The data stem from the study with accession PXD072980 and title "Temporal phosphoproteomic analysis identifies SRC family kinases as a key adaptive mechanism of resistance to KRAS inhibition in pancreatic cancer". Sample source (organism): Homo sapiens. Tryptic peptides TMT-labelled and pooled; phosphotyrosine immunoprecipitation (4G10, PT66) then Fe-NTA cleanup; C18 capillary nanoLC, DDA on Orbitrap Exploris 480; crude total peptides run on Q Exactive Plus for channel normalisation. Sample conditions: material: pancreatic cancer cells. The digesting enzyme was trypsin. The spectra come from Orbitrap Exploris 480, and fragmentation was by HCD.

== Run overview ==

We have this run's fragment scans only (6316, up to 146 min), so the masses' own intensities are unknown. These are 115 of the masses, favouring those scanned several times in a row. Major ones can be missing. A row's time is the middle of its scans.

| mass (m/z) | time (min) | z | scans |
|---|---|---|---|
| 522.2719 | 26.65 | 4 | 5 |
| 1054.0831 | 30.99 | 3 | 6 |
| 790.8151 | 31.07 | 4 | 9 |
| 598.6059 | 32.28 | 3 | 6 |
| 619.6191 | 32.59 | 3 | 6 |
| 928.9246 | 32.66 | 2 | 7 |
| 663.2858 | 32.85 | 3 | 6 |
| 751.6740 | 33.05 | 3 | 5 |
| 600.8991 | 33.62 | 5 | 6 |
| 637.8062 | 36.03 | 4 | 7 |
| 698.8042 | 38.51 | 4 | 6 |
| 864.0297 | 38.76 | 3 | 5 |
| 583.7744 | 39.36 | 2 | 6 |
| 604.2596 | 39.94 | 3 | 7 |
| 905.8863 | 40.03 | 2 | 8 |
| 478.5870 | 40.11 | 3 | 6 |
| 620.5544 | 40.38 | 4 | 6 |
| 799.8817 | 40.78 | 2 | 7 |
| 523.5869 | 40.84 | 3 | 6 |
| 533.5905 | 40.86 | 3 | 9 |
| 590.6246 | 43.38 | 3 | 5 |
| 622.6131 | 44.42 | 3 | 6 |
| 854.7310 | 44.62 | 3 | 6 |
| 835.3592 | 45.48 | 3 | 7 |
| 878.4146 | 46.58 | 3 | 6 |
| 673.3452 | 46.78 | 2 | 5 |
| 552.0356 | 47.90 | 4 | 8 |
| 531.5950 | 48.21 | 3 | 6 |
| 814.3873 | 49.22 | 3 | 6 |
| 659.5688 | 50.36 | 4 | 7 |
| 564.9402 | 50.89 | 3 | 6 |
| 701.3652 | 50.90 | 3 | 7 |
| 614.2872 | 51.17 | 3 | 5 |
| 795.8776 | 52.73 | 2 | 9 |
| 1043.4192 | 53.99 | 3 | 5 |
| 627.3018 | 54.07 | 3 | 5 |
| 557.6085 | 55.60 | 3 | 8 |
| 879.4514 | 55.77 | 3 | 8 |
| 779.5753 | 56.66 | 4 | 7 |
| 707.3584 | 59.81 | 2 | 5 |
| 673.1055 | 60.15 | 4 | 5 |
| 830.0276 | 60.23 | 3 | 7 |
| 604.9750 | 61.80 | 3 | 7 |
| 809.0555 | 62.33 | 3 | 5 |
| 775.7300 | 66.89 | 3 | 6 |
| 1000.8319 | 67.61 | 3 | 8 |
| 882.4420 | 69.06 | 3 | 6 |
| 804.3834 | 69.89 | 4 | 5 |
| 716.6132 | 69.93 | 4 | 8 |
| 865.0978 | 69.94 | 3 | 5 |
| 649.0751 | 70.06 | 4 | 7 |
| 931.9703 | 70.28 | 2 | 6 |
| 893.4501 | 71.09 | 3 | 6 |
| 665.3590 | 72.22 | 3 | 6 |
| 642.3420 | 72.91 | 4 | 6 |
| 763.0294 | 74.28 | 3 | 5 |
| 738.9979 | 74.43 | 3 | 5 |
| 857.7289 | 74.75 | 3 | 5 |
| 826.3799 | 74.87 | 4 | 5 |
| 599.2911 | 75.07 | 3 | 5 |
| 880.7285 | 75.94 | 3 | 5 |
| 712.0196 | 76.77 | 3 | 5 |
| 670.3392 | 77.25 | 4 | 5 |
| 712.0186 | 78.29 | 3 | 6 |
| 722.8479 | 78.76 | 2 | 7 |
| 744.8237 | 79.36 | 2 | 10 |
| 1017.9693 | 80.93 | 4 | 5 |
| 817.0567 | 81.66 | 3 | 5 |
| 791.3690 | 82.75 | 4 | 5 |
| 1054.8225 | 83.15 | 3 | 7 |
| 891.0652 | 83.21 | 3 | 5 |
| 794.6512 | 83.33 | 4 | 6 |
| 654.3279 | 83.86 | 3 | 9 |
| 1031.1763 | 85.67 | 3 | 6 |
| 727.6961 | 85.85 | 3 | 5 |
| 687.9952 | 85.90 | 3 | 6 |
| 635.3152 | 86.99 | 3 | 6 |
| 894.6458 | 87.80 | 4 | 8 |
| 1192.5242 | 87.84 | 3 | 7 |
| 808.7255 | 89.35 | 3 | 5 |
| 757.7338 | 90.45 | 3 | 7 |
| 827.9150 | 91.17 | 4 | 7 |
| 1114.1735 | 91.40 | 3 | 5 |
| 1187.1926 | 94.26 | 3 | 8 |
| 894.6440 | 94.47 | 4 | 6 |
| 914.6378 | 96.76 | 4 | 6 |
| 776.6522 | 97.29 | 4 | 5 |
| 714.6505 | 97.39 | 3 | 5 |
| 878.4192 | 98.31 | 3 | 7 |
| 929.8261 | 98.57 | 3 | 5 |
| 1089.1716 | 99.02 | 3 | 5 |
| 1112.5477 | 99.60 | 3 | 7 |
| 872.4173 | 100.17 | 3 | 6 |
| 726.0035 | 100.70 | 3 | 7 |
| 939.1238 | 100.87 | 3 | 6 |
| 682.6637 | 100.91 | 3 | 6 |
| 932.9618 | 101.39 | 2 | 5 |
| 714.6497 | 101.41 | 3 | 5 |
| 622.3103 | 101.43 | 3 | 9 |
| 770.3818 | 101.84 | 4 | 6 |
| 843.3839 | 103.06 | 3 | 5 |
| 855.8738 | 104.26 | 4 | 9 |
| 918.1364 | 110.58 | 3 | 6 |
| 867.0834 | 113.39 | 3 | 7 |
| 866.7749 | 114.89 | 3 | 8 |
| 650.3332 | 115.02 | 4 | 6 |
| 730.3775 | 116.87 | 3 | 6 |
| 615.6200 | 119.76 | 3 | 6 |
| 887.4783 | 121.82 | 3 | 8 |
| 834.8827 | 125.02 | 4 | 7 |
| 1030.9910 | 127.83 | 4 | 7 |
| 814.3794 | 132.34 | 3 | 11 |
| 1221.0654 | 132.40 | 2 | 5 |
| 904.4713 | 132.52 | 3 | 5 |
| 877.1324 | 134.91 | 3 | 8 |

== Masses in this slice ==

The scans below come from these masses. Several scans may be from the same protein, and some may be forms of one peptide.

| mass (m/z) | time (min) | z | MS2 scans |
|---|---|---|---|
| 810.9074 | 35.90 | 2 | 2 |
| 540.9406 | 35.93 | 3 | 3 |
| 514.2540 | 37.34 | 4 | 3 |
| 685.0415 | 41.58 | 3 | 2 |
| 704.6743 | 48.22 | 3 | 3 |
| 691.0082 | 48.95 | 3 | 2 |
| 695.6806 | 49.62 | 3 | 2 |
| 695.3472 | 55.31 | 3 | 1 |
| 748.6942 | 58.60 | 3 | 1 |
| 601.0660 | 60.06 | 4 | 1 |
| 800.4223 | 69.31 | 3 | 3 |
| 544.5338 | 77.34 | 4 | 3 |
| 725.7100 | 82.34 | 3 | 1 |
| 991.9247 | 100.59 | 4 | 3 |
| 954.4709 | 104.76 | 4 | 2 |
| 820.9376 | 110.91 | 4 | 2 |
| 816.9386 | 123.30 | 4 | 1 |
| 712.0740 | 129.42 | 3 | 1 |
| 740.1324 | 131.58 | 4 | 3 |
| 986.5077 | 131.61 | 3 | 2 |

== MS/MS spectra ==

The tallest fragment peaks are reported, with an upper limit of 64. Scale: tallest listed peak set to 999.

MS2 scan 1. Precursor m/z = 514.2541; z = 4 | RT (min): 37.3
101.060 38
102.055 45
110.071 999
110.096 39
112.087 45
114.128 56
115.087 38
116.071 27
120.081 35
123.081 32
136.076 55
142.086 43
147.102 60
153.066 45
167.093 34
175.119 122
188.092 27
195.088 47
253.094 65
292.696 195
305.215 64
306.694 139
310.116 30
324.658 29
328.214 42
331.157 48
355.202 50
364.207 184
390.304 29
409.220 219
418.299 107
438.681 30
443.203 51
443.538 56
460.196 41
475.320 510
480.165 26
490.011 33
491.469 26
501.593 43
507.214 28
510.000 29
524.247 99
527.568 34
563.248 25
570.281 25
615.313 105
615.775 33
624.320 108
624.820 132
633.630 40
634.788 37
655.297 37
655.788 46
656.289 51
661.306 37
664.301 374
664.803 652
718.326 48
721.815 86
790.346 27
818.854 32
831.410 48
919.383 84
Rank 1: [+304.2071]-LGHDPY[+79.9663]RLGHDAYR
Chance of being right: 0.99
Fragment assignments:
- imm H, 110.07
- imm R-NH3, 112.09
- imm Y, 136.08
- internal GH-CO, 167.09
- y1, 175.12
- internal GH, 195.09
- internal HD, 253.09
- cleaved tag, 305.22
- b3^2, 306.69
- internal GHD, 310.12
- y5^2, 331.16
- b4-H2O^2, 355.20
- b4^2, 364.21
- a1, 390.30
- y3, 409.22
- b1, 418.30
- y10^3, 443.20
- y10^3 iso1, 443.54
- b2, 475.32
- p-NH3^4, 510.00
- y4, 524.25
- y9^2, 615.78
- y10-H2O^2, 655.30
- y10-NH3^2, 655.79
- y10-NH3^2 iso1, 656.29
- y5, 661.31
- y10^2, 664.30
- y6, 718.33
- y11^2, 721.82
- y12^2, 790.35
- y13^2, 818.85
- y7, 831.41

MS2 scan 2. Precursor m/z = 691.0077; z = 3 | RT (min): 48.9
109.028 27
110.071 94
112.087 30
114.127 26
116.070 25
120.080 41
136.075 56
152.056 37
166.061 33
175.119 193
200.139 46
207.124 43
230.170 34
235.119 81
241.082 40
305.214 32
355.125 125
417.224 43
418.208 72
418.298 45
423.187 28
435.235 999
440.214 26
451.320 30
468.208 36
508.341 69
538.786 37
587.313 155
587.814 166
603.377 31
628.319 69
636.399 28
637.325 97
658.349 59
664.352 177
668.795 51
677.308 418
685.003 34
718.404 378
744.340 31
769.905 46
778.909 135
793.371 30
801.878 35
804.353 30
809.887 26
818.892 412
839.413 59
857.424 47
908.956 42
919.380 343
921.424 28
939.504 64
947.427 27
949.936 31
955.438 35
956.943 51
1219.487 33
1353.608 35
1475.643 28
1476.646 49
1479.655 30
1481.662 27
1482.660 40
Rank 1: [+304.2071]-LGQDPY[+79.9663]RLGHDPYR
Chance of being right: 0.99
Fragment assignments:
- imm H, 110.07
- imm R-NH3, 112.09
- imm Y, 136.08
- y1, 175.12
- cleaved tag, 305.21
- y3-H2O, 417.22
- y3-NH3, 418.21
- b1, 418.30
- y3, 435.24
- b3, 603.38
- p-H3PO4^3, 658.35
- y10-NH3^2, 668.80
- y10^2, 677.31
- p-H2O^3, 685.00
- b4, 718.40
- y6, 744.34
- internal PY[+79.9663]RLGH, 804.35
- b11-H2O^2, 809.89
- b11^2, 818.89
- y7-H2O, 839.41
- y7, 857.42
- y10, 1353.61

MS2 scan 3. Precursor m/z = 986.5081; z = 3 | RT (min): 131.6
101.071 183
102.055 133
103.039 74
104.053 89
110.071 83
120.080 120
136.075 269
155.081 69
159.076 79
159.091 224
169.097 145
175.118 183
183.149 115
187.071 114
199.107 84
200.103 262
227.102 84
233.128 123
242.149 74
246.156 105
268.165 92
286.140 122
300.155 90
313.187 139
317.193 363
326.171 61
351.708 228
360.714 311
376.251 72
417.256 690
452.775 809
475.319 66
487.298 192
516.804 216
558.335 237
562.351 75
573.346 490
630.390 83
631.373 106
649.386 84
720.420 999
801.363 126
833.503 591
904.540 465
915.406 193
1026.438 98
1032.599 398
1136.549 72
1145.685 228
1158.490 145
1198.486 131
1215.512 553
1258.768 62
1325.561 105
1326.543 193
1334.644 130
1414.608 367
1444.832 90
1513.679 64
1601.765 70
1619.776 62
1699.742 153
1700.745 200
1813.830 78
Rank 1: [+304.2071]-AVSSAIAQLLGEVAQGNENY[+79.9663]AGIAAR
Chance of being right: 0.99
Fragment assignments:
- imm Q, 101.07
- imm E, 102.06
- imm Y, 136.08
- internal SA, 159.08
- y1, 175.12
- internal GE, 187.07
- internal AQ, 200.10
- internal QL, 242.15
- y2, 246.16
- internal GEV, 286.14
- internal LGE, 300.16
- internal IAQ, 313.19
- y3, 317.19
- b1, 376.25
- b2, 475.32
- y5, 487.30
- y6, 558.34
- b3, 562.35
- b4-H2O, 631.37
- b4, 649.39
- b5, 720.42
- y7, 801.36
- b6, 833.50
- b7, 904.54
- y8, 915.41
- y9-H2O, 1026.44
- b8, 1032.60
- b9, 1145.69
- y10, 1158.49
- y11-NH3, 1198.49
- y11, 1215.51
- b10, 1258.77
- y12-H2O, 1325.56
- y12-NH3, 1326.54
- y13, 1414.61
- b12, 1444.83
- y14, 1513.68
- y16, 1699.74
- y16 iso1, 1700.75

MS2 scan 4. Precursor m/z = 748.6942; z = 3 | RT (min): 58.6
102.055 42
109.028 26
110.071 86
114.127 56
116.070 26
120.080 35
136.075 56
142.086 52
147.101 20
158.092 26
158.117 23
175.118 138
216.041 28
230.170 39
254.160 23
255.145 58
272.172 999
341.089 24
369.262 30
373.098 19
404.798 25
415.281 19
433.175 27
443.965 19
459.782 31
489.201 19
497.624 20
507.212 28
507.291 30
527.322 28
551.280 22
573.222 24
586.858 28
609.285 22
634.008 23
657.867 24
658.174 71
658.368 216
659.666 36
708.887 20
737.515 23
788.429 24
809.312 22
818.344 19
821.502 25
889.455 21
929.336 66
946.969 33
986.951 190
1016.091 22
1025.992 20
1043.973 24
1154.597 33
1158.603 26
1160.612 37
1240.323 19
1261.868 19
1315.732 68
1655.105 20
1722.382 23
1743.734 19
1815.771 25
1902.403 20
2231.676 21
Rank 1: [+304.2071]-K[+304.2071]VGC[+57.0215]FDPY[+79.9663]SDDPR
Chance of being right: 0.85
Other contenders: something else, probability 0.15
Fragment assignments:
- imm F, 120.08
- imm Y, 136.08
- y1-NH3, 158.09
- y1, 175.12
- imm Y(ph), 216.04
- y2-H2O, 254.16
- y2-NH3, 255.15
- y2, 272.17
- internal PY[+79.9663], 341.09
- b1^2, 369.26
- b4^2, 527.32
- internal PY[+79.9663]SDD, 658.17
- b6^2, 658.37
- b1, 737.52
- y7, 929.34
- b11^2, 986.95
- b6, 1315.73

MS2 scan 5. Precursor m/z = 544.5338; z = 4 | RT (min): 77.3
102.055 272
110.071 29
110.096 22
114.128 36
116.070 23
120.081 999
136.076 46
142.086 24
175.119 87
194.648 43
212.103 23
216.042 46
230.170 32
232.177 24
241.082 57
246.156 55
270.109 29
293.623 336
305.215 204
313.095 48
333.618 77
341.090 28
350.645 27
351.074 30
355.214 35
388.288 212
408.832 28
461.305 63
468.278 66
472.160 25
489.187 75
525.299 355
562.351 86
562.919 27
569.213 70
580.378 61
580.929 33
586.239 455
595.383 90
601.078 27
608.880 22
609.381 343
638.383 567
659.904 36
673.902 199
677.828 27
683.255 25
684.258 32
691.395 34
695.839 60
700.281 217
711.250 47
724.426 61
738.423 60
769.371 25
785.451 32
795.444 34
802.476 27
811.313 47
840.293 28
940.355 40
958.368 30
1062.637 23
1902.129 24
Rank 1: [+304.2071]-YGLFK[+304.2071]EENPY[+79.9663]AR
Chance of being right: 0.99
Fragment assignments:
- imm E, 102.06
- imm F, 120.08
- imm Y, 136.08
- y1, 175.12
- internal NP, 212.10
- imm Y(ph), 216.04
- y2, 246.16
- y4^2, 293.62
- cleaved tag, 305.22
- internal PY[+79.9663]-CO, 313.10
- internal PY[+79.9663], 341.09
- y5^2, 350.65
- b1, 468.28
- y3-NH3, 472.16
- y3, 489.19
- b2, 525.30
- internal K[+304.2071]E, 562.35
- y4-NH3, 569.21
- internal FK[+304.2071], 580.38
- y4, 586.24
- b5^2, 609.38
- b3, 638.38
- b6^2, 673.90
- y5-NH3, 683.26
- internal K[+304.2071]EE, 691.40
- y8^2, 695.84
- y5, 700.28
- b7^2, 738.42
- y9^2, 769.37
- b4, 785.45
- b8^2, 795.44
- y6-H2O, 811.31
- y7-H2O, 940.36
- y7, 958.37

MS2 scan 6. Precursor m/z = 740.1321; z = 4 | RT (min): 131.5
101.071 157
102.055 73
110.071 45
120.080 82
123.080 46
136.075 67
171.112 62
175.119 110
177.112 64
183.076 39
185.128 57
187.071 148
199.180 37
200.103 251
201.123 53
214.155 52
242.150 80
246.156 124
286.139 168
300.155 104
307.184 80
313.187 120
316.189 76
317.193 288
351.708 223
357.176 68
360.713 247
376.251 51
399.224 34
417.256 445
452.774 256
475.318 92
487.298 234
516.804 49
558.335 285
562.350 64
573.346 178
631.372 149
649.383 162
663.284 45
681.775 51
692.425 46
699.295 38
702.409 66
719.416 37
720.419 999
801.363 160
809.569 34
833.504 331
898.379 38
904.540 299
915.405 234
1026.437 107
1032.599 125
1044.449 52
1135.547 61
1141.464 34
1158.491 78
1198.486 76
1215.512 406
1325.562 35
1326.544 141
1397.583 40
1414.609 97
Same neutral mass as scan 3, in a different charge state and at about the same time. Shared peaks include scan 3's y3, y5, y6, y7, y8, y10, y11 and y13.
Rank 1: [+304.2071]-AVSSAIAQLLGEVAQGNENY[+79.9663]AGIAAR
Chance of being right: 0.99
Fragment assignments:
- imm Q, 101.07
- imm E, 102.06
- imm Y, 136.08
- internal LG, 171.11
- y1, 175.12
- internal AI, 185.13
- internal GE, 187.07
- internal AQ, 200.10
- internal QL-CO, 214.16
- internal QL, 242.15
- y2, 246.16
- internal GEV, 286.14
- internal LGE, 300.16
- internal IAQ, 313.19
- y3, 317.19
- internal GEVA, 357.18
- b1, 376.25
- internal LGEV, 399.22
- b2, 475.32
- y5, 487.30
- y6, 558.34
- b3, 562.35
- b4-H2O, 631.37
- b4, 649.38
- y12-H2O^2, 663.28
- a5, 692.43
- y13-NH3^2, 699.30
- b5-H2O, 702.41
- b5, 720.42
- y7, 801.36
- b6, 833.50
- y8-NH3, 898.38
- b7, 904.54
- y8, 915.41
- y9-H2O, 1026.44
- b8, 1032.60
- y9, 1044.45
- y10-NH3, 1141.46
- y10, 1158.49
- y11-NH3, 1198.49
- y11, 1215.51
- y12-H2O, 1325.56
- y12-NH3, 1326.54
- y13-NH3, 1397.58
- y13, 1414.61

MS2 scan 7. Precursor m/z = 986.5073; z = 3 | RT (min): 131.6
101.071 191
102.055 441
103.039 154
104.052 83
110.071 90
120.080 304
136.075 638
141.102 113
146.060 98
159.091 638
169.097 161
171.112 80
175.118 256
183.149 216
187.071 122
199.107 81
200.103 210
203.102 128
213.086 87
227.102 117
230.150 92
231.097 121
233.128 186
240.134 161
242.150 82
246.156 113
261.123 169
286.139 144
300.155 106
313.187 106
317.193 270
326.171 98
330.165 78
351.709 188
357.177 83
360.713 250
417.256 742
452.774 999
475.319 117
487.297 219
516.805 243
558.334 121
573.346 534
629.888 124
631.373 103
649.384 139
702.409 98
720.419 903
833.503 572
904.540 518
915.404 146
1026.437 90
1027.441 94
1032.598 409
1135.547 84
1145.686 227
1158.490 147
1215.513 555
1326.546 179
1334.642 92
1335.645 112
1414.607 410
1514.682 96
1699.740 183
Same neutral mass as scan 6, in a different charge state and at about the same time. Recurring here: scan 6's y2, y3, y5, y6, y8, y10, y11 and y13.
Rank 1: [+304.2071]-AVSSAIAQLLGEVAQGNENY[+79.9663]AGIAAR
Chance of being right: 0.99
Fragment assignments:
- imm Q, 101.07
- imm E, 102.06
- imm Y, 136.08
- internal LG, 171.11
- y1, 175.12
- internal GE, 187.07
- internal AQ, 200.10
- internal QL, 242.15
- y2, 246.16
- internal GEV, 286.14
- internal LGE, 300.16
- internal IAQ, 313.19
- y3, 317.19
- internal GEVA, 357.18
- b2, 475.32
- y5, 487.30
- y6, 558.33
- b4-H2O, 631.37
- b4, 649.38
- b5-H2O, 702.41
- b5, 720.42
- b6, 833.50
- b7, 904.54
- y8, 915.40
- y9-H2O, 1026.44
- y9-H2O iso1, 1027.44
- b8, 1032.60
- b9, 1145.69
- y10, 1158.49
- y11, 1215.51
- y12-NH3, 1326.55
- y13, 1414.61
- y16, 1699.74

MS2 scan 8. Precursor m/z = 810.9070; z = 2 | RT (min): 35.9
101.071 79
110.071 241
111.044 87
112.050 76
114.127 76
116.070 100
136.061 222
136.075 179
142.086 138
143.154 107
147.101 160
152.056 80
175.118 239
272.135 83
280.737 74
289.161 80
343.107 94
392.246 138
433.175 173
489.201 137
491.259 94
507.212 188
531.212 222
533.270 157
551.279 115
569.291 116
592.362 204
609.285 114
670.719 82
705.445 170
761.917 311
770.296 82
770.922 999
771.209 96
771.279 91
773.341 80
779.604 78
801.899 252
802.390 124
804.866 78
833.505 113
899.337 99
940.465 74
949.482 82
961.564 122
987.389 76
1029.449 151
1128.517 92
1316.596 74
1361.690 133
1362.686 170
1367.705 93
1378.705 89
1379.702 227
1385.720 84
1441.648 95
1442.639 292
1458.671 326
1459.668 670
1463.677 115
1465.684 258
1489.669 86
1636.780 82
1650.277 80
Rank 1: [+304.2071]-STVLQQQY[+79.9663]NR
Chance of being right: 0.99
Fragment assignments:
- imm Q, 101.07
- imm Y, 136.08
- y1, 175.12
- y2-NH3, 272.14
- y2, 289.16
- b1, 392.25
- b3, 592.36
- b4, 705.45
- p-H3PO4^2, 761.92
- y5-NH3, 771.28
- p-H2O^2, 801.90
- p-NH3^2, 802.39
- b5, 833.51
- y6-NH3, 899.34
- b6, 961.56
- y7, 1029.45
- y8, 1128.52

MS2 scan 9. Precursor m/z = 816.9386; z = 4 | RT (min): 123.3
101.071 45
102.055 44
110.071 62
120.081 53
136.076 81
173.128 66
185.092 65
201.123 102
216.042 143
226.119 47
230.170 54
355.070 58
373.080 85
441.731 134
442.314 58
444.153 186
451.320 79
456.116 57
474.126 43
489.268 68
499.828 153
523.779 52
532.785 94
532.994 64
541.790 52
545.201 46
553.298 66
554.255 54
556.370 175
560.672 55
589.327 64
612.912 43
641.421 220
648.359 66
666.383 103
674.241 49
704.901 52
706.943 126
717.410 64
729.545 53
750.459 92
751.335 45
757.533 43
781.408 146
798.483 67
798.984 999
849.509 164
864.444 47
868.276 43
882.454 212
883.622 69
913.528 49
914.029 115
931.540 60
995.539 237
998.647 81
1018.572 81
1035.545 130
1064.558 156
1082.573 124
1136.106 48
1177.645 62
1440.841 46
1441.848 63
Rank 1: [+304.2071]-M[+15.9949]TLDTLSIY[+79.9663]ETPSMGLLDK[+304.2071]K[+304.2071]
Chance of being right: 0.95
Fragment assignments:
- imm E, 102.06
- imm Y, 136.08
- internal LS-CO, 173.13
- internal PS, 185.09
- internal LS, 201.12
- imm Y(ph), 216.04
- internal Y[+79.9663]E-H2O, 355.07
- internal Y[+79.9663]E, 373.08
- y2^2, 442.31
- internal SIY[+79.9663], 444.15
- y1, 451.32
- internal Y[+79.9663]ET-H2O, 456.12
- internal Y[+79.9663]ET, 474.13
- y3^2, 499.83
- y9^3, 532.99
- b2, 553.30
- y4^2, 556.37
- y5^2, 612.91
- y6^2, 641.42
- b3, 666.38
- y7^2, 706.94
- b4-CH4SO, 717.41
- y8^2, 750.46
- b4, 781.41
- y9^2, 798.98
- y10^2, 849.51
- b5-H2O, 864.44
- b5, 882.45
- y2, 883.62
- y11^2, 914.03
- b6-CH4SO, 931.54
- b6, 995.54
- y3, 998.65
- b7-CH4SO, 1018.57
- y12^2, 1035.55
- b7-H2O, 1064.56
- b7, 1082.57
- b8-H2O, 1177.65

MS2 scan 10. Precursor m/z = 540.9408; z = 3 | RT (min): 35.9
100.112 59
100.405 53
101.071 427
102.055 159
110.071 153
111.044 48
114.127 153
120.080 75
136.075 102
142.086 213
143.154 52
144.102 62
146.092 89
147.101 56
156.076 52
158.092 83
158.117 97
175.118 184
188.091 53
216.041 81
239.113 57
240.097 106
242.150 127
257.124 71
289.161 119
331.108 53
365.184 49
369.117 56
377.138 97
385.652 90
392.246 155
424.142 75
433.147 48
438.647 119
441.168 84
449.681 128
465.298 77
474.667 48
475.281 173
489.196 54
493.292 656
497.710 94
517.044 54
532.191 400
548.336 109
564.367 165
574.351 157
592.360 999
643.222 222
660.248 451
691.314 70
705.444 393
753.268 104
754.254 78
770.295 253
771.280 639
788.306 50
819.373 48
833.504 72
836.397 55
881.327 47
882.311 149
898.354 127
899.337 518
The same neutral mass as scan 8, in a different charge state and at about the same time. The peaks in common include that scan's b1, b3, b4, b5, y1 and y2.
Rank 1: [+304.2071]-STVLQQQY[+79.9663]NR
Chance of being right: 0.99
Fragment assignments:
- imm Q, 101.07
- imm Y, 136.08
- y1-NH3, 158.09
- y1, 175.12
- imm Y(ph), 216.04
- internal LQ, 242.15
- internal QQ, 257.12
- y2, 289.16
- b1, 392.25
- a2, 465.30
- b2-H2O, 475.28
- b2, 493.29
- y3, 532.19
- a3, 564.37
- b3-H2O, 574.35
- b3, 592.36
- y4-NH3, 643.22
- y4, 660.25
- b4, 705.44
- y5-NH3, 771.28
- y5, 788.31
- b5, 833.50
- y6-NH3, 899.34

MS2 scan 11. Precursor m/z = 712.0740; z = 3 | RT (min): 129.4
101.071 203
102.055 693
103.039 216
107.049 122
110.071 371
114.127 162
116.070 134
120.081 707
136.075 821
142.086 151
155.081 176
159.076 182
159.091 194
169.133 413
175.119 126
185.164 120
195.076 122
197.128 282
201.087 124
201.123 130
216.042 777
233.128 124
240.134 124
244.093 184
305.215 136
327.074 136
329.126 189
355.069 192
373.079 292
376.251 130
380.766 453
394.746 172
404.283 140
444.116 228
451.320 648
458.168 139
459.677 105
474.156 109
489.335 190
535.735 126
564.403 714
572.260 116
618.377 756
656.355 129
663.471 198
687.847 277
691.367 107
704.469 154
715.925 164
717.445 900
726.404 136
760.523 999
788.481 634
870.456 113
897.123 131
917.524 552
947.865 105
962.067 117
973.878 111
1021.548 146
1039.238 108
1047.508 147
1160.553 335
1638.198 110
Rank 1: [+304.2071]-ALEVAEY[+79.9663]LTPVLK[+304.2071]
Chance of being right: 0.98
Fragment assignments:
- imm E, 102.06
- imm Y, 136.08
- internal PV-CO, 169.13
- internal PV, 197.13
- internal AE, 201.09
- imm Y(ph), 216.04
- cleaved tag, 305.22
- internal EY[+79.9663]-H2O, 355.07
- internal EY[+79.9663], 373.08
- b1, 376.25
- y4^2, 380.77
- internal AEY[+79.9663], 444.12
- y1, 451.32
- internal Y[+79.9663]LT, 458.17
- b2, 489.34
- y2, 564.40
- b3, 618.38
- y3, 663.47
- b4, 717.45
- y4, 760.52
- b5, 788.48
- b6, 917.52
- b7, 1160.55

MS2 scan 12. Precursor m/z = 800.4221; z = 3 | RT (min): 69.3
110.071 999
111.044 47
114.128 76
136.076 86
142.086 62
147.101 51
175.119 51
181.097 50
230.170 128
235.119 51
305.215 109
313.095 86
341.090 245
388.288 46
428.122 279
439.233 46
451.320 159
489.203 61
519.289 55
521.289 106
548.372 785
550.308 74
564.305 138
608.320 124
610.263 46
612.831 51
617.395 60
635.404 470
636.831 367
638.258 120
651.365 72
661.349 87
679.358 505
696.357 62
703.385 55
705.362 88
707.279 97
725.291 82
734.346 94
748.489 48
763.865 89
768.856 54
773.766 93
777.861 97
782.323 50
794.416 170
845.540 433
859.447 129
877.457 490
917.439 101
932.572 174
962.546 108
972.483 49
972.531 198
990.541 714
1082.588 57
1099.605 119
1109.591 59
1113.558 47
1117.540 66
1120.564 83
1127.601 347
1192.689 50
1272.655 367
Rank 1: [+304.2071]-SESAPTLHPY[+79.9663]SPLSPK[+304.2071]
Chance of being right: 0.99
Fragment assignments:
- imm H, 110.07
- imm Y, 136.08
- internal HP, 235.12
- cleaved tag, 305.22
- internal PY[+79.9663]-CO, 313.10
- internal PY[+79.9663], 341.09
- internal PY[+79.9663]S, 428.12
- y1, 451.32
- b2, 521.29
- y2, 548.37
- b8^2, 564.31
- b3, 608.32
- b9^2, 612.83
- y3-H2O, 617.40
- y3, 635.40
- y8^2, 636.83
- internal PY[+79.9663]SPL, 638.26
- a4, 651.37
- b4-H2O, 661.35
- b4, 679.36
- y9-H2O^2, 696.36
- y9^2, 705.36
- internal PY[+79.9663]SPLS, 725.29
- b10^2, 734.35
- y4, 748.49
- b11-H2O^2, 768.86
- b11^2, 777.86
- p-H2O^3, 794.42
- y5, 845.54
- b6-H2O, 859.45
- b6, 877.46
- b14-H2O^2, 917.44
- y6, 932.57
- a7, 962.55
- b7-H2O, 972.53
- b7, 990.54
- a8, 1099.61
- b8-H2O, 1109.59
- b8, 1127.60
- y8, 1272.66

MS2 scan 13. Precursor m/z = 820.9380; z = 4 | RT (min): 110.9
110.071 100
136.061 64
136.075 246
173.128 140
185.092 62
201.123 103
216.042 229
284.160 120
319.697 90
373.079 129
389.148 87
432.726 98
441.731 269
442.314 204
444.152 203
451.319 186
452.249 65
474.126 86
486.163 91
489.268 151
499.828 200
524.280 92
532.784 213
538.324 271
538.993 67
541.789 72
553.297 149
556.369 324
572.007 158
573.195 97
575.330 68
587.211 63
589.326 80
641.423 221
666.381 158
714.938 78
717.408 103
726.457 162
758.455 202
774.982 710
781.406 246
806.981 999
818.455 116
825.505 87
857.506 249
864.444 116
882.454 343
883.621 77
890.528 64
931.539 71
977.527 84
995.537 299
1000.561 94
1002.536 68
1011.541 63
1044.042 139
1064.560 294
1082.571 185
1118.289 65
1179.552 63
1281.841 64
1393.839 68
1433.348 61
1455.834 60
Relative to scan 9, the neutral mass is about 16.00 Da heavier. Shared peaks include that scan's b6, b7, y1, y2, y2^2, y3^2, y4^2 and y6^2. Shifted by that mass, divided by the ion's charge: scan 9's y7^2 to 714.94, y8^2 to 758.46, y9^2 to 806.98, y9^3 to 538.32, y10^2 to 857.51.
Rank 1: [+304.2071]-M[+15.9949]TLDTLSIY[+79.9663]ETPSM[+15.9949]GLLDK[+304.2071]K[+304.2071]
Chance of being right: 0.80
Other contenders: [+304.2071]-M[+15.9949]TLDTLS[+79.9663]IYETPSM[+15.9949]GLLDK[+304.2071]K[+304.2071], probability 0.10; [+304.2071]-M[+15.9949]TLDTLSIYET[+79.9663]PSM[+15.9949]GLLDK[+304.2071]K[+304.2071], probability 0.10
Fragment assignments, taking the likeliest candidate:
- imm Y, 136.08
- internal LS-CO, 173.13
- internal PS, 185.09
- internal LS, 201.12
- imm Y(ph), 216.04
- internal Y[+79.9663]E, 373.08
- internal PSM[+15.9949]G, 389.15
- y2^2, 442.31
- internal SIY[+79.9663], 444.15
- y1, 451.32
- b1, 452.25
- internal Y[+79.9663]ET, 474.13
- internal IY[+79.9663]E, 486.16
- y3^2, 499.83
- y9^3, 538.32
- b2, 553.30
- y4^2, 556.37
- y10^3, 572.01
- internal SIY[+79.9663]E, 573.20
- internal IY[+79.9663]ET, 587.21
- y6^2, 641.42
- b3, 666.38
- y7^2, 714.94
- b4-CH4SO, 717.41
- y8-CH4SO^2, 726.46
- y8^2, 758.46
- y9-CH4SO^2, 774.98
- b4, 781.41
- y9^2, 806.98
- b5-CH4SO, 818.46
- y10-CH4SO^2, 825.51
- y10^2, 857.51
- b5-H2O, 864.44
- b5, 882.45
- y2, 883.62
- b6-CH4SO, 931.54
- b6-H2O, 977.53
- b6, 995.54
- b7-H2O, 1064.56
- b7, 1082.57
- y6, 1281.84

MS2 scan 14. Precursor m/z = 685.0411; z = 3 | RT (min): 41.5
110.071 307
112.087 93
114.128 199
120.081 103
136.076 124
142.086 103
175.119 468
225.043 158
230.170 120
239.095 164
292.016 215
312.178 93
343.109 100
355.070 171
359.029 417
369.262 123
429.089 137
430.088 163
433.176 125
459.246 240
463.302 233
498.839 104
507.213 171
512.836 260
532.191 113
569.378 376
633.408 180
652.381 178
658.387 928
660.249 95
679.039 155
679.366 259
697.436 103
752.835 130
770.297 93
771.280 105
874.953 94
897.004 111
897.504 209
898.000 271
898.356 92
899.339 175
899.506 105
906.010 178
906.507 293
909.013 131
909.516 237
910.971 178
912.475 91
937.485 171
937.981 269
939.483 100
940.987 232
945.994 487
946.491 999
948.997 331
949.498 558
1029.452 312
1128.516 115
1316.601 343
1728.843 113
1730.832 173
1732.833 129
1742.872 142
Relative to scan 10, this peptide measures about 432.30 Da heavier. Shared peaks include scan 10's y1, y3 and y4.
Rank 1: [+304.2071]-K[+304.2071]STVLQQQY[+79.9663]NR
Chance of being right: 0.99
Fragment assignments:
- imm R-NH3, 112.09
- imm Y, 136.08
- y1, 175.12
- b1^2, 369.26
- b3^2, 463.30
- b4^2, 512.84
- y3, 532.19
- b5^2, 569.38
- b6^2, 633.41
- p-H3PO4^3, 652.38
- y4, 660.25
- p-H2O^3, 679.04
- p-NH3^3, 679.37
- b7^2, 697.44
- y5-NH3, 771.28
- y6-NH3, 899.34
- y7, 1029.45
- y8, 1128.52
- y10, 1316.60

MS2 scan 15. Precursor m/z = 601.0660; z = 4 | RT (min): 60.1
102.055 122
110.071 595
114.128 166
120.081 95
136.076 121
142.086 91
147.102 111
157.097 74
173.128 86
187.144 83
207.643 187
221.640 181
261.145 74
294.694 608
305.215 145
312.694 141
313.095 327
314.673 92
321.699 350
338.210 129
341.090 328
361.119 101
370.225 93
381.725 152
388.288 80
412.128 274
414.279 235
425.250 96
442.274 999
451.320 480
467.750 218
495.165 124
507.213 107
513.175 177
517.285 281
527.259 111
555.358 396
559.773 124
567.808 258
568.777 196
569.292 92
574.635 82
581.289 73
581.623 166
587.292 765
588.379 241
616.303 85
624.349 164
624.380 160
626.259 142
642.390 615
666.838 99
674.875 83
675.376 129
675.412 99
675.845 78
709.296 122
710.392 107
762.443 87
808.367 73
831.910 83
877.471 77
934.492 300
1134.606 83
Rank 1: [+304.2071]-HLSPY[+79.9663]ATLTVGDSSHK[+304.2071]
Chance of being right: 0.99
Fragment assignments:
- imm H, 110.07
- imm Y, 136.08
- internal VG, 157.10
- b1^2, 221.64
- y2^2, 294.69
- cleaved tag, 305.22
- b3-H2O^2, 312.69
- internal PY[+79.9663]-CO, 313.10
- b3^2, 321.70
- y3^2, 338.21
- internal PY[+79.9663], 341.09
- b4^2, 370.23
- y4^2, 381.73
- internal PY[+79.9663]A, 412.13
- a1, 414.28
- b1, 442.27
- y1, 451.32
- y6^2, 467.75
- internal PY[+79.9663]AT, 513.18
- y7^2, 517.29
- b6^2, 527.26
- b2, 555.36
- y8^2, 567.81
- b7-H2O^2, 568.78
- y13^3, 587.29
- y2, 588.38
- y14^3, 616.30
- y9^2, 624.35
- b3-H2O, 624.38
- internal PY[+79.9663]ATL, 626.26
- b3, 642.39
- y10^2, 674.88
- y10^2 iso1, 675.38
- y3, 675.41
- b9-H2O^2, 675.85
- y11^2, 710.39
- y4, 762.44
- y12^2, 831.91
- y5, 877.47
- y6, 934.49
- y8, 1134.61

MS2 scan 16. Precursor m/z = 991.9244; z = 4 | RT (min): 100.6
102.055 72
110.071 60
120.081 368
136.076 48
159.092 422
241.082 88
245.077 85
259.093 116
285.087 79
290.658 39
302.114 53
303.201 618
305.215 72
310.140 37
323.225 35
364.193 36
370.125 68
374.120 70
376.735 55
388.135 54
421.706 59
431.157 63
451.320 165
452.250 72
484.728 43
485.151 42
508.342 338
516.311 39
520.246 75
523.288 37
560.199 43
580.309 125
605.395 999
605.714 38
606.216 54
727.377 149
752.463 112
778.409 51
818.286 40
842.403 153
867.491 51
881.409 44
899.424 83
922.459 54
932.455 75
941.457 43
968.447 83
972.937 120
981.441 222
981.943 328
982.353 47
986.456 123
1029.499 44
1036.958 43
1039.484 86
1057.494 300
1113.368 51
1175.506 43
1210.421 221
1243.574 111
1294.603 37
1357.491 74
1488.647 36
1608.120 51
Rank 1: [+304.2071]-M[+15.9949]AGFDGSAWDEEEEEPPDHQY[+79.9663]YNDFPGK[+304.2071]
Chance of being right: 0.55
Other contenders: [+304.2071]-M[+15.9949]AGFDGSAWDEEEEEPPDHQYY[+79.9663]NDFPGK[+304.2071], probability 0.40
Fragment assignments, taking the likeliest candidate:
- imm E, 102.06
- imm H, 110.07
- imm F, 120.08
- imm Y, 136.08
- imm W, 159.09
- internal EE-H2O, 241.08
- internal DE, 245.08
- internal EE, 259.09
- internal WD, 302.11
- y3^2, 303.20
- cleaved tag, 305.22
- internal PPD, 310.14
- internal EEE-H2O, 370.13
- internal DEE, 374.12
- y4^2, 376.74
- internal EEE, 388.14
- internal WDE, 431.16
- y1, 451.32
- b1, 452.25
- y2, 508.34
- b3-CH4SO, 516.31
- b2, 523.29
- internal WDEE, 560.20
- b3, 580.31
- y3, 605.40
- b4, 727.38
- y4, 752.46
- b5-CH4SO, 778.41
- internal PPDHQY[+79.9663], 818.29
- b5, 842.40
- y5, 867.49
- b6-H2O, 881.41
- b6, 899.42
- b7-CH4SO, 922.46
- b7-H2O, 968.45
- y13-NH3^2, 972.94
- y13^2, 981.44
- y13^2 iso1, 981.94
- b7, 986.46
- a8, 1029.50
- y14-H2O^2, 1036.96
- b8-H2O, 1039.48
- b8, 1057.49
- b9, 1243.57
- b10-CH4SO, 1294.60

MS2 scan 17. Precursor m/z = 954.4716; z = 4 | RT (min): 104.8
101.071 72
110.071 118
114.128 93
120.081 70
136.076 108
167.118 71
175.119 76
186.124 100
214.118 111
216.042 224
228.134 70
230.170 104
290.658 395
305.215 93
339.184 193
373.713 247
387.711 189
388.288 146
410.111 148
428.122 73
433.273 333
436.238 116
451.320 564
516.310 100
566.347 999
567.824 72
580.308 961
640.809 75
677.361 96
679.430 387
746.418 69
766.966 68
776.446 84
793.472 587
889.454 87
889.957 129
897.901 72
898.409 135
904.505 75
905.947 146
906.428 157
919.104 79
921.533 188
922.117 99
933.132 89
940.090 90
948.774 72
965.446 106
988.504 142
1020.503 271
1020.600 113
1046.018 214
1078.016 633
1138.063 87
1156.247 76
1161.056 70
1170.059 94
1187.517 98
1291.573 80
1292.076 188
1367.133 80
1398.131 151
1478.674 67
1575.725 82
Rank 1: [+304.2071]-QM[+15.9949]PPPPPC[+57.0215]PGRELFDDPSY[+79.9663]VNVQNLDK[+304.2071]
Chance of being right: 0.95
Fragment assignments:
- imm Q, 101.07
- imm F, 120.08
- imm Y, 136.08
- internal VN-CO, 186.12
- internal VN, 214.12
- imm Y(ph), 216.04
- internal VQ, 228.13
- cleaved tag, 305.22
- internal PSY[+79.9663]-H2O, 410.11
- internal PSY[+79.9663], 428.12
- b1, 433.27
- y1, 451.32
- b2-CH4SO, 516.31
- y2, 566.35
- y7^2, 567.82
- b2, 580.31
- b3, 677.36
- y3, 679.43
- y4-NH3, 776.45
- y4, 793.47
- b13^2, 889.45
- b13^2 iso1, 889.96
- y5-NH3, 904.51
- y5, 921.53
- b15^2, 1020.50
- y6, 1020.60
- b16^2, 1078.02
- b18-H2O^2, 1161.06
- b18^2, 1170.06
- b19^2, 1291.57
- b19^2 iso1, 1292.08
- y20-NH3^2, 1367.13
- b21^2, 1398.13

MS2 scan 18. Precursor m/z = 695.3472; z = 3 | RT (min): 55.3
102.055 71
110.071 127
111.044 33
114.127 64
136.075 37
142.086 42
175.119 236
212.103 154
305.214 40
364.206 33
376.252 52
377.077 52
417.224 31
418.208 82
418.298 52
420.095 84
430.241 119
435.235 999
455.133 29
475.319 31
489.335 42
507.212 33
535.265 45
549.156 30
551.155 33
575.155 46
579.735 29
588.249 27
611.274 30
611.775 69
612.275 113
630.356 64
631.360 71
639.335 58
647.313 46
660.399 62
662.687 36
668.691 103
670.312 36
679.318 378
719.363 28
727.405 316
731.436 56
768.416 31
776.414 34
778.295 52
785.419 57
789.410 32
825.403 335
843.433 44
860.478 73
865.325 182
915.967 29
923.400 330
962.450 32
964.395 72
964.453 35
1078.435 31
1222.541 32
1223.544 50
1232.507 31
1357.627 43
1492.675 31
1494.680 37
Rank 1: [+304.2071]-LGHDPYRLT[+79.9663]PDPYR
Chance of being right: 0.55
Other contenders: [+304.2071]-LGHDPY[+79.9663]RLTPDPYR, probability 0.45
Fragment assignments, taking the likeliest candidate:
- imm H, 110.07
- imm Y, 136.08
- y1, 175.12
- cleaved tag, 305.21
- b4^2, 364.21
- y3-H2O, 417.22
- y3-NH3, 418.21
- b1, 418.30
- y3, 435.24
- b2, 475.32
- y5, 647.31
- p-H3PO4^3, 662.69
- y10-H2O^2, 670.31
- y10^2, 679.32
- b9^2, 719.36
- b4, 727.41
- b11-H3PO4^2, 776.41
- b11^2, 825.40
- y7-H3PO4, 843.43
- y7-H2O, 923.40
- y10, 1357.63

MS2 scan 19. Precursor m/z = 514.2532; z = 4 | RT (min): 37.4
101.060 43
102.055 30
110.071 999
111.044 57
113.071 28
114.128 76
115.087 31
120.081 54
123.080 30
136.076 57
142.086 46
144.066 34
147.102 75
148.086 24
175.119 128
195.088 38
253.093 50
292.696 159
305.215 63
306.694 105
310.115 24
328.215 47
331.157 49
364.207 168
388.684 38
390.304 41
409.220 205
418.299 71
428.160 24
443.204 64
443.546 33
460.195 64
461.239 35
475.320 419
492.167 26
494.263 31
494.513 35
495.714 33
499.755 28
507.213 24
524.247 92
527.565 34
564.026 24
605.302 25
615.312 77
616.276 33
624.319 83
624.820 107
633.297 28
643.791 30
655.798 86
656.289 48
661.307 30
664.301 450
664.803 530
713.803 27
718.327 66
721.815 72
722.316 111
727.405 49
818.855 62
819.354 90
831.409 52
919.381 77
Same precursor as scan 1 and at about the same time. The peaks in common include scan 1's y5, y5^2, y6, y7, y10^2, y10^3, y11^2 and y13^2.
Rank 1: [+304.2071]-LGHDPY[+79.9663]RLGHDAYR
Chance of being right: 0.99
Fragment assignments:
- imm H, 110.07
- imm Y, 136.08
- y1, 175.12
- internal GH, 195.09
- internal HD, 253.09
- cleaved tag, 305.22
- b3^2, 306.69
- internal GHD, 310.12
- y5^2, 331.16
- b4^2, 364.21
- a1, 390.30
- y3, 409.22
- b1, 418.30
- y10^3, 443.20
- b2, 475.32
- y8^2, 494.26
- y4, 524.25
- y5, 661.31
- y10^2, 664.30
- y10^2 iso1, 664.80
- y6, 718.33
- y11^2, 721.82
- y11^2 iso1, 722.32
- b4, 727.41
- y13^2, 818.86
- y13^2 iso1, 819.35
- y7, 831.41

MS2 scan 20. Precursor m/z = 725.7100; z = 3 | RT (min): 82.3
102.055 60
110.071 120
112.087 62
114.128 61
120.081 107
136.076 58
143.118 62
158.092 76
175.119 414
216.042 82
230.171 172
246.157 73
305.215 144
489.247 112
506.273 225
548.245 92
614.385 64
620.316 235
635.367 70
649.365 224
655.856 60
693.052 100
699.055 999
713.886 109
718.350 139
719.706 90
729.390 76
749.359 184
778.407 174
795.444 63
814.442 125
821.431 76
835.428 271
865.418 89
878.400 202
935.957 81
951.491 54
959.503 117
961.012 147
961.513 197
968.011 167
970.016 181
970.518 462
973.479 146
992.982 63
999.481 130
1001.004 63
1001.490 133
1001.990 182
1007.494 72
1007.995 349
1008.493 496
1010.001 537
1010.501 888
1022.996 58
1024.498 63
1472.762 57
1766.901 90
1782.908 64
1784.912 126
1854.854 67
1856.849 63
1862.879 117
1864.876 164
Rank 1: [+304.2071]-Y[+79.9663]GLFK[+304.2071]EENPYAR
Chance of being right: 0.99
Fragment assignments:
- imm E, 102.06
- imm R-NH3, 112.09
- imm F, 120.08
- imm Y, 136.08
- y1-NH3, 158.09
- y1, 175.12
- imm Y(ph), 216.04
- y2, 246.16
- cleaved tag, 305.22
- y4-NH3, 489.25
- y4, 506.27
- b1, 548.25
- y5, 620.32
- b5^2, 649.37
- y8^2, 655.86
- p-H3PO4^3, 693.05
- b6^2, 713.89
- b3, 718.35
- p-H2O^3, 719.71
- y9^2, 729.39
- y6, 749.36
- b7^2, 778.41
- y11^2, 814.44
- b8^2, 835.43
- b4, 865.42
- y7, 878.40
- b11^2, 1001.00
- b9, 1766.90

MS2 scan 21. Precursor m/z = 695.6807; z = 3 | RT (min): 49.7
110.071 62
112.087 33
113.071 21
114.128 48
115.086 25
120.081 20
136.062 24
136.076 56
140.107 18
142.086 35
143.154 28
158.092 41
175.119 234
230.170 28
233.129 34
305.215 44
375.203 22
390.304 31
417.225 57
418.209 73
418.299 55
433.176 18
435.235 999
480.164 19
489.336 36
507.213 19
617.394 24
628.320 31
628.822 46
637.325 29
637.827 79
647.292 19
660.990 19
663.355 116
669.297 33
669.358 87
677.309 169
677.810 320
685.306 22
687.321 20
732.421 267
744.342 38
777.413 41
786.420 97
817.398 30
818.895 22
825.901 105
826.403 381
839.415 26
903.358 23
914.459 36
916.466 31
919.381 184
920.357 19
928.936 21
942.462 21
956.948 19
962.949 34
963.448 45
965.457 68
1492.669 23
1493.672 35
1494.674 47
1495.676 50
Rank 1: [+304.2071]-LAQDPY[+79.9663]RLGHDPYR
Chance of being right: 0.99
Fragment assignments:
- imm H, 110.07
- imm R-NH3, 112.09
- imm Y, 136.08
- y1-NH3, 158.09
- y1, 175.12
- cleaved tag, 305.22
- a1, 390.30
- y3-H2O, 417.23
- y3-NH3, 418.21
- b1, 418.30
- y3, 435.24
- b2, 489.34
- b3, 617.39
- y10^2, 677.31
- y5, 687.32
- b4, 732.42
- y6, 744.34
- b11^2, 825.90
- y7-H2O, 839.42

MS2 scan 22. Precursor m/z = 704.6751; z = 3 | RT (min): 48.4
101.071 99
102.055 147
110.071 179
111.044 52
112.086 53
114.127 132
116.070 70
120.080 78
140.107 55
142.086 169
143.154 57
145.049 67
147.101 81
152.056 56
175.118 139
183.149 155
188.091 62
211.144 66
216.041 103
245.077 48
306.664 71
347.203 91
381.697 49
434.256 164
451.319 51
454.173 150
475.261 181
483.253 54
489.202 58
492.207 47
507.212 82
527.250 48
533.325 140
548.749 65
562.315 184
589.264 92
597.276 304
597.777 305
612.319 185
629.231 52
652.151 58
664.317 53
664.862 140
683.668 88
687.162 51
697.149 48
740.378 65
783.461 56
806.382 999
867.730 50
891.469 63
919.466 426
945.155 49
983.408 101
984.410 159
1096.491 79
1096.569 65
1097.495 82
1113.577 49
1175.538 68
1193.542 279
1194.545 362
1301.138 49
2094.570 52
Rank 1: [+304.2071]-EQEDLPLY[+79.9663]QHQATR
Chance of being right: 0.99
Fragment assignments:
- imm Q, 101.07
- imm E, 102.06
- imm H, 110.07
- imm R-NH3, 112.09
- y1, 175.12
- internal LP-CO, 183.15
- internal LP, 211.14
- imm Y(ph), 216.04
- internal ED, 245.08
- y5^2, 306.66
- y3, 347.20
- b1, 434.26
- internal PLY[+79.9663], 454.17
- y4, 475.26
- y7^2, 492.21
- y8^2, 548.75
- b2, 562.32
- y9^2, 597.28
- y9^2 iso1, 597.78
- y5, 612.32
- y6, 740.38
- b4, 806.38
- a5, 891.47
- b5, 919.47
- y7, 983.41
- y8, 1096.49
- y8 iso1, 1097.50
- y9-H2O, 1175.54
- y9, 1193.54
- y9 iso1, 1194.55

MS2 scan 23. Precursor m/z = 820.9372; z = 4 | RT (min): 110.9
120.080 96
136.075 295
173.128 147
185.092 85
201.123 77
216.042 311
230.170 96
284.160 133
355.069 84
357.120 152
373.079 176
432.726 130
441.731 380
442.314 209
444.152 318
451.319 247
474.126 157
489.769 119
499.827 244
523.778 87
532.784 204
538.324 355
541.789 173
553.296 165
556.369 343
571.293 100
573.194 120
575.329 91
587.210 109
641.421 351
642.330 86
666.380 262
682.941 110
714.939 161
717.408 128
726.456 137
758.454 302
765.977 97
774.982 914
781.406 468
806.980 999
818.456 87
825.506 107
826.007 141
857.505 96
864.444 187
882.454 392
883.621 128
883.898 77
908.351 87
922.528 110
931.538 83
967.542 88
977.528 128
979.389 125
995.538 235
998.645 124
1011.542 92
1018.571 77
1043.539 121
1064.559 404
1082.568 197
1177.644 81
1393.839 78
Relative to scan 9, this peptide measures about 15.99 Da heavier. Recurring here: that scan's b7, y1, y2, y2^2, y3, y3^2, y4^2 and y6^2. Shifted by that mass, divided by the ion's charge: that scan's y7^2 to 714.94, y8^2 to 758.45, y9^2 to 806.98, y9^3 to 538.32, y10^2 to 857.51.
Rank 1: [+304.2071]-M[+15.9949]TLDTLSIY[+79.9663]ETPSM[+15.9949]GLLDK[+304.2071]K[+304.2071]
Chance of being right: 0.85
Other contenders: [+304.2071]-M[+15.9949]TLDTLSIYET[+79.9663]PSM[+15.9949]GLLDK[+304.2071]K[+304.2071], probability 0.15
Fragment assignments, taking the likeliest candidate:
- imm Y, 136.08
- internal LS-CO, 173.13
- internal PS, 185.09
- internal LS, 201.12
- imm Y(ph), 216.04
- internal Y[+79.9663]E-H2O, 355.07
- internal IY[+79.9663], 357.12
- internal Y[+79.9663]E, 373.08
- y2^2, 442.31
- internal SIY[+79.9663], 444.15
- y1, 451.32
- internal Y[+79.9663]ET, 474.13
- y3^2, 499.83
- y9^3, 538.32
- b2, 553.30
- y4^2, 556.37
- internal SIY[+79.9663]E, 573.19
- internal IY[+79.9663]ET, 587.21
- y6^2, 641.42
- b3, 666.38
- y7-CH4SO^2, 682.94
- y7^2, 714.94
- b4-CH4SO, 717.41
- y8-CH4SO^2, 726.46
- y8^2, 758.45
- y9-CH4SO^2, 774.98
- b4, 781.41
- y9^2, 806.98
- b5-CH4SO, 818.46
- y10-CH4SO^2, 825.51
- y10-CH4SO^2 iso1, 826.01
- y10^2, 857.51
- b5-H2O, 864.44
- b5, 882.45
- y2, 883.62
- b6-CH4SO, 931.54
- a6, 967.54
- b6-H2O, 977.53
- b6, 995.54
- y3, 998.65
- y12-CH4SO^2, 1011.54
- b7-CH4SO, 1018.57
- y12^2, 1043.54
- b7-H2O, 1064.56
- b7, 1082.57
- b8-H2O, 1177.64

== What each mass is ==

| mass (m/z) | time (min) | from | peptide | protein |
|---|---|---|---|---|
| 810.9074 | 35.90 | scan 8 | [+304.2071]-STVLQQQY[+79.9663]NR | TLN1 |
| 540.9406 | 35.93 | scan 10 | [+304.2071]-STVLQQQY[+79.9663]NR | TLN1 |
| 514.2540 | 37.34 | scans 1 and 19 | [+304.2071]-LGHDPY[+79.9663]RLGHDAYR | SON |
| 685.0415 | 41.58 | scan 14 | [+304.2071]-K[+304.2071]STVLQQQY[+79.9663]NR | TLN1 |
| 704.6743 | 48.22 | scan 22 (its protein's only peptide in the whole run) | [+304.2071]-EQEDLPLY[+79.9663]QHQATR | PATJ (rests on one peptide) |
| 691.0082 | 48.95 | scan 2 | [+304.2071]-LGQDPY[+79.9663]RLGHDPYR | SON |
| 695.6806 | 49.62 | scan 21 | [+304.2071]-LAQDPY[+79.9663]RLGHDPYR | SON |
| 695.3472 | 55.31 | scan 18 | [+304.2071]-LGHDPYRLT[+79.9663]PDPYR (site uncertain) | SON |
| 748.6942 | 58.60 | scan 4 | [+304.2071]-K[+304.2071]VGC[+57.0215]FDPY[+79.9663]SDDPR | LLGL1 |
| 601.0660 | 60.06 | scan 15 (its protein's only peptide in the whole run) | [+304.2071]-HLSPY[+79.9663]ATLTVGDSSHK[+304.2071] | ESYT1 (rests on one peptide) |
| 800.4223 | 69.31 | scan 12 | [+304.2071]-SESAPTLHPY[+79.9663]SPLSPK[+304.2071] | PPP1R13L |
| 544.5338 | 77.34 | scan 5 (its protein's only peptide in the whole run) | [+304.2071]-YGLFK[+304.2071]EENPY[+79.9663]AR | PTTG1IP (rests on one peptide) |
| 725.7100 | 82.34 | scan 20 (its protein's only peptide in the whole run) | [+304.2071]-Y[+79.9663]GLFK[+304.2071]EENPYAR | PTTG1IP (rests on one peptide) |
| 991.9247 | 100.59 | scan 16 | [+304.2071]-M[+15.9949]AGFDGSAWDEEEEEPPDHQY[+79.9663]YNDFPGK[+304.2071] (site uncertain) | SHC1 |
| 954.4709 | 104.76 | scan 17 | [+304.2071]-QM[+15.9949]PPPPPC[+57.0215]PGRELFDDPSY[+79.9663]VNVQNLDK[+304.2071] | SHC1 |
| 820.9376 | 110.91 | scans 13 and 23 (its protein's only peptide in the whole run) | [+304.2071]-M[+15.9949]TLDTLSIY[+79.9663]ETPSM[+15.9949]GLLDK[+304.2071]K[+304.2071] (site uncertain) | EIF3B (rests on one peptide) |
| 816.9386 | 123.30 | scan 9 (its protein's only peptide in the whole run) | [+304.2071]-M[+15.9949]TLDTLSIY[+79.9663]ETPSMGLLDK[+304.2071]K[+304.2071] | EIF3B (rests on one peptide) |
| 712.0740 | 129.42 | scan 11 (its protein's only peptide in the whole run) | [+304.2071]-ALEVAEY[+79.9663]LTPVLK[+304.2071] | ATG3 (rests on one peptide) |
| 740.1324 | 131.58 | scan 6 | [+304.2071]-AVSSAIAQLLGEVAQGNENY[+79.9663]AGIAAR | TLN1 |
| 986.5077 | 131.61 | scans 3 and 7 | [+304.2071]-AVSSAIAQLLGEVAQGNENY[+79.9663]AGIAAR | TLN1 |

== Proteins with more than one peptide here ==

- Scans 1, 2, 18, 19 and 21: 4 peptides of Protein SON (SON, P18583). These scans cover residues 923-964 of its 2426 residues.
- Scans 3, 6, 7, 8, 10 and 14: 3 peptides of Talin-1 (TLN1, Q9Y490). These scans cover residues 428-438 and 1097-1122 of its 2541 residues.
- Scans 16 and 17: 2 peptides of SHC-transforming protein 1 (SHC1, P29353). These scans cover residues 329-356 and 409-435 of its 583 residues.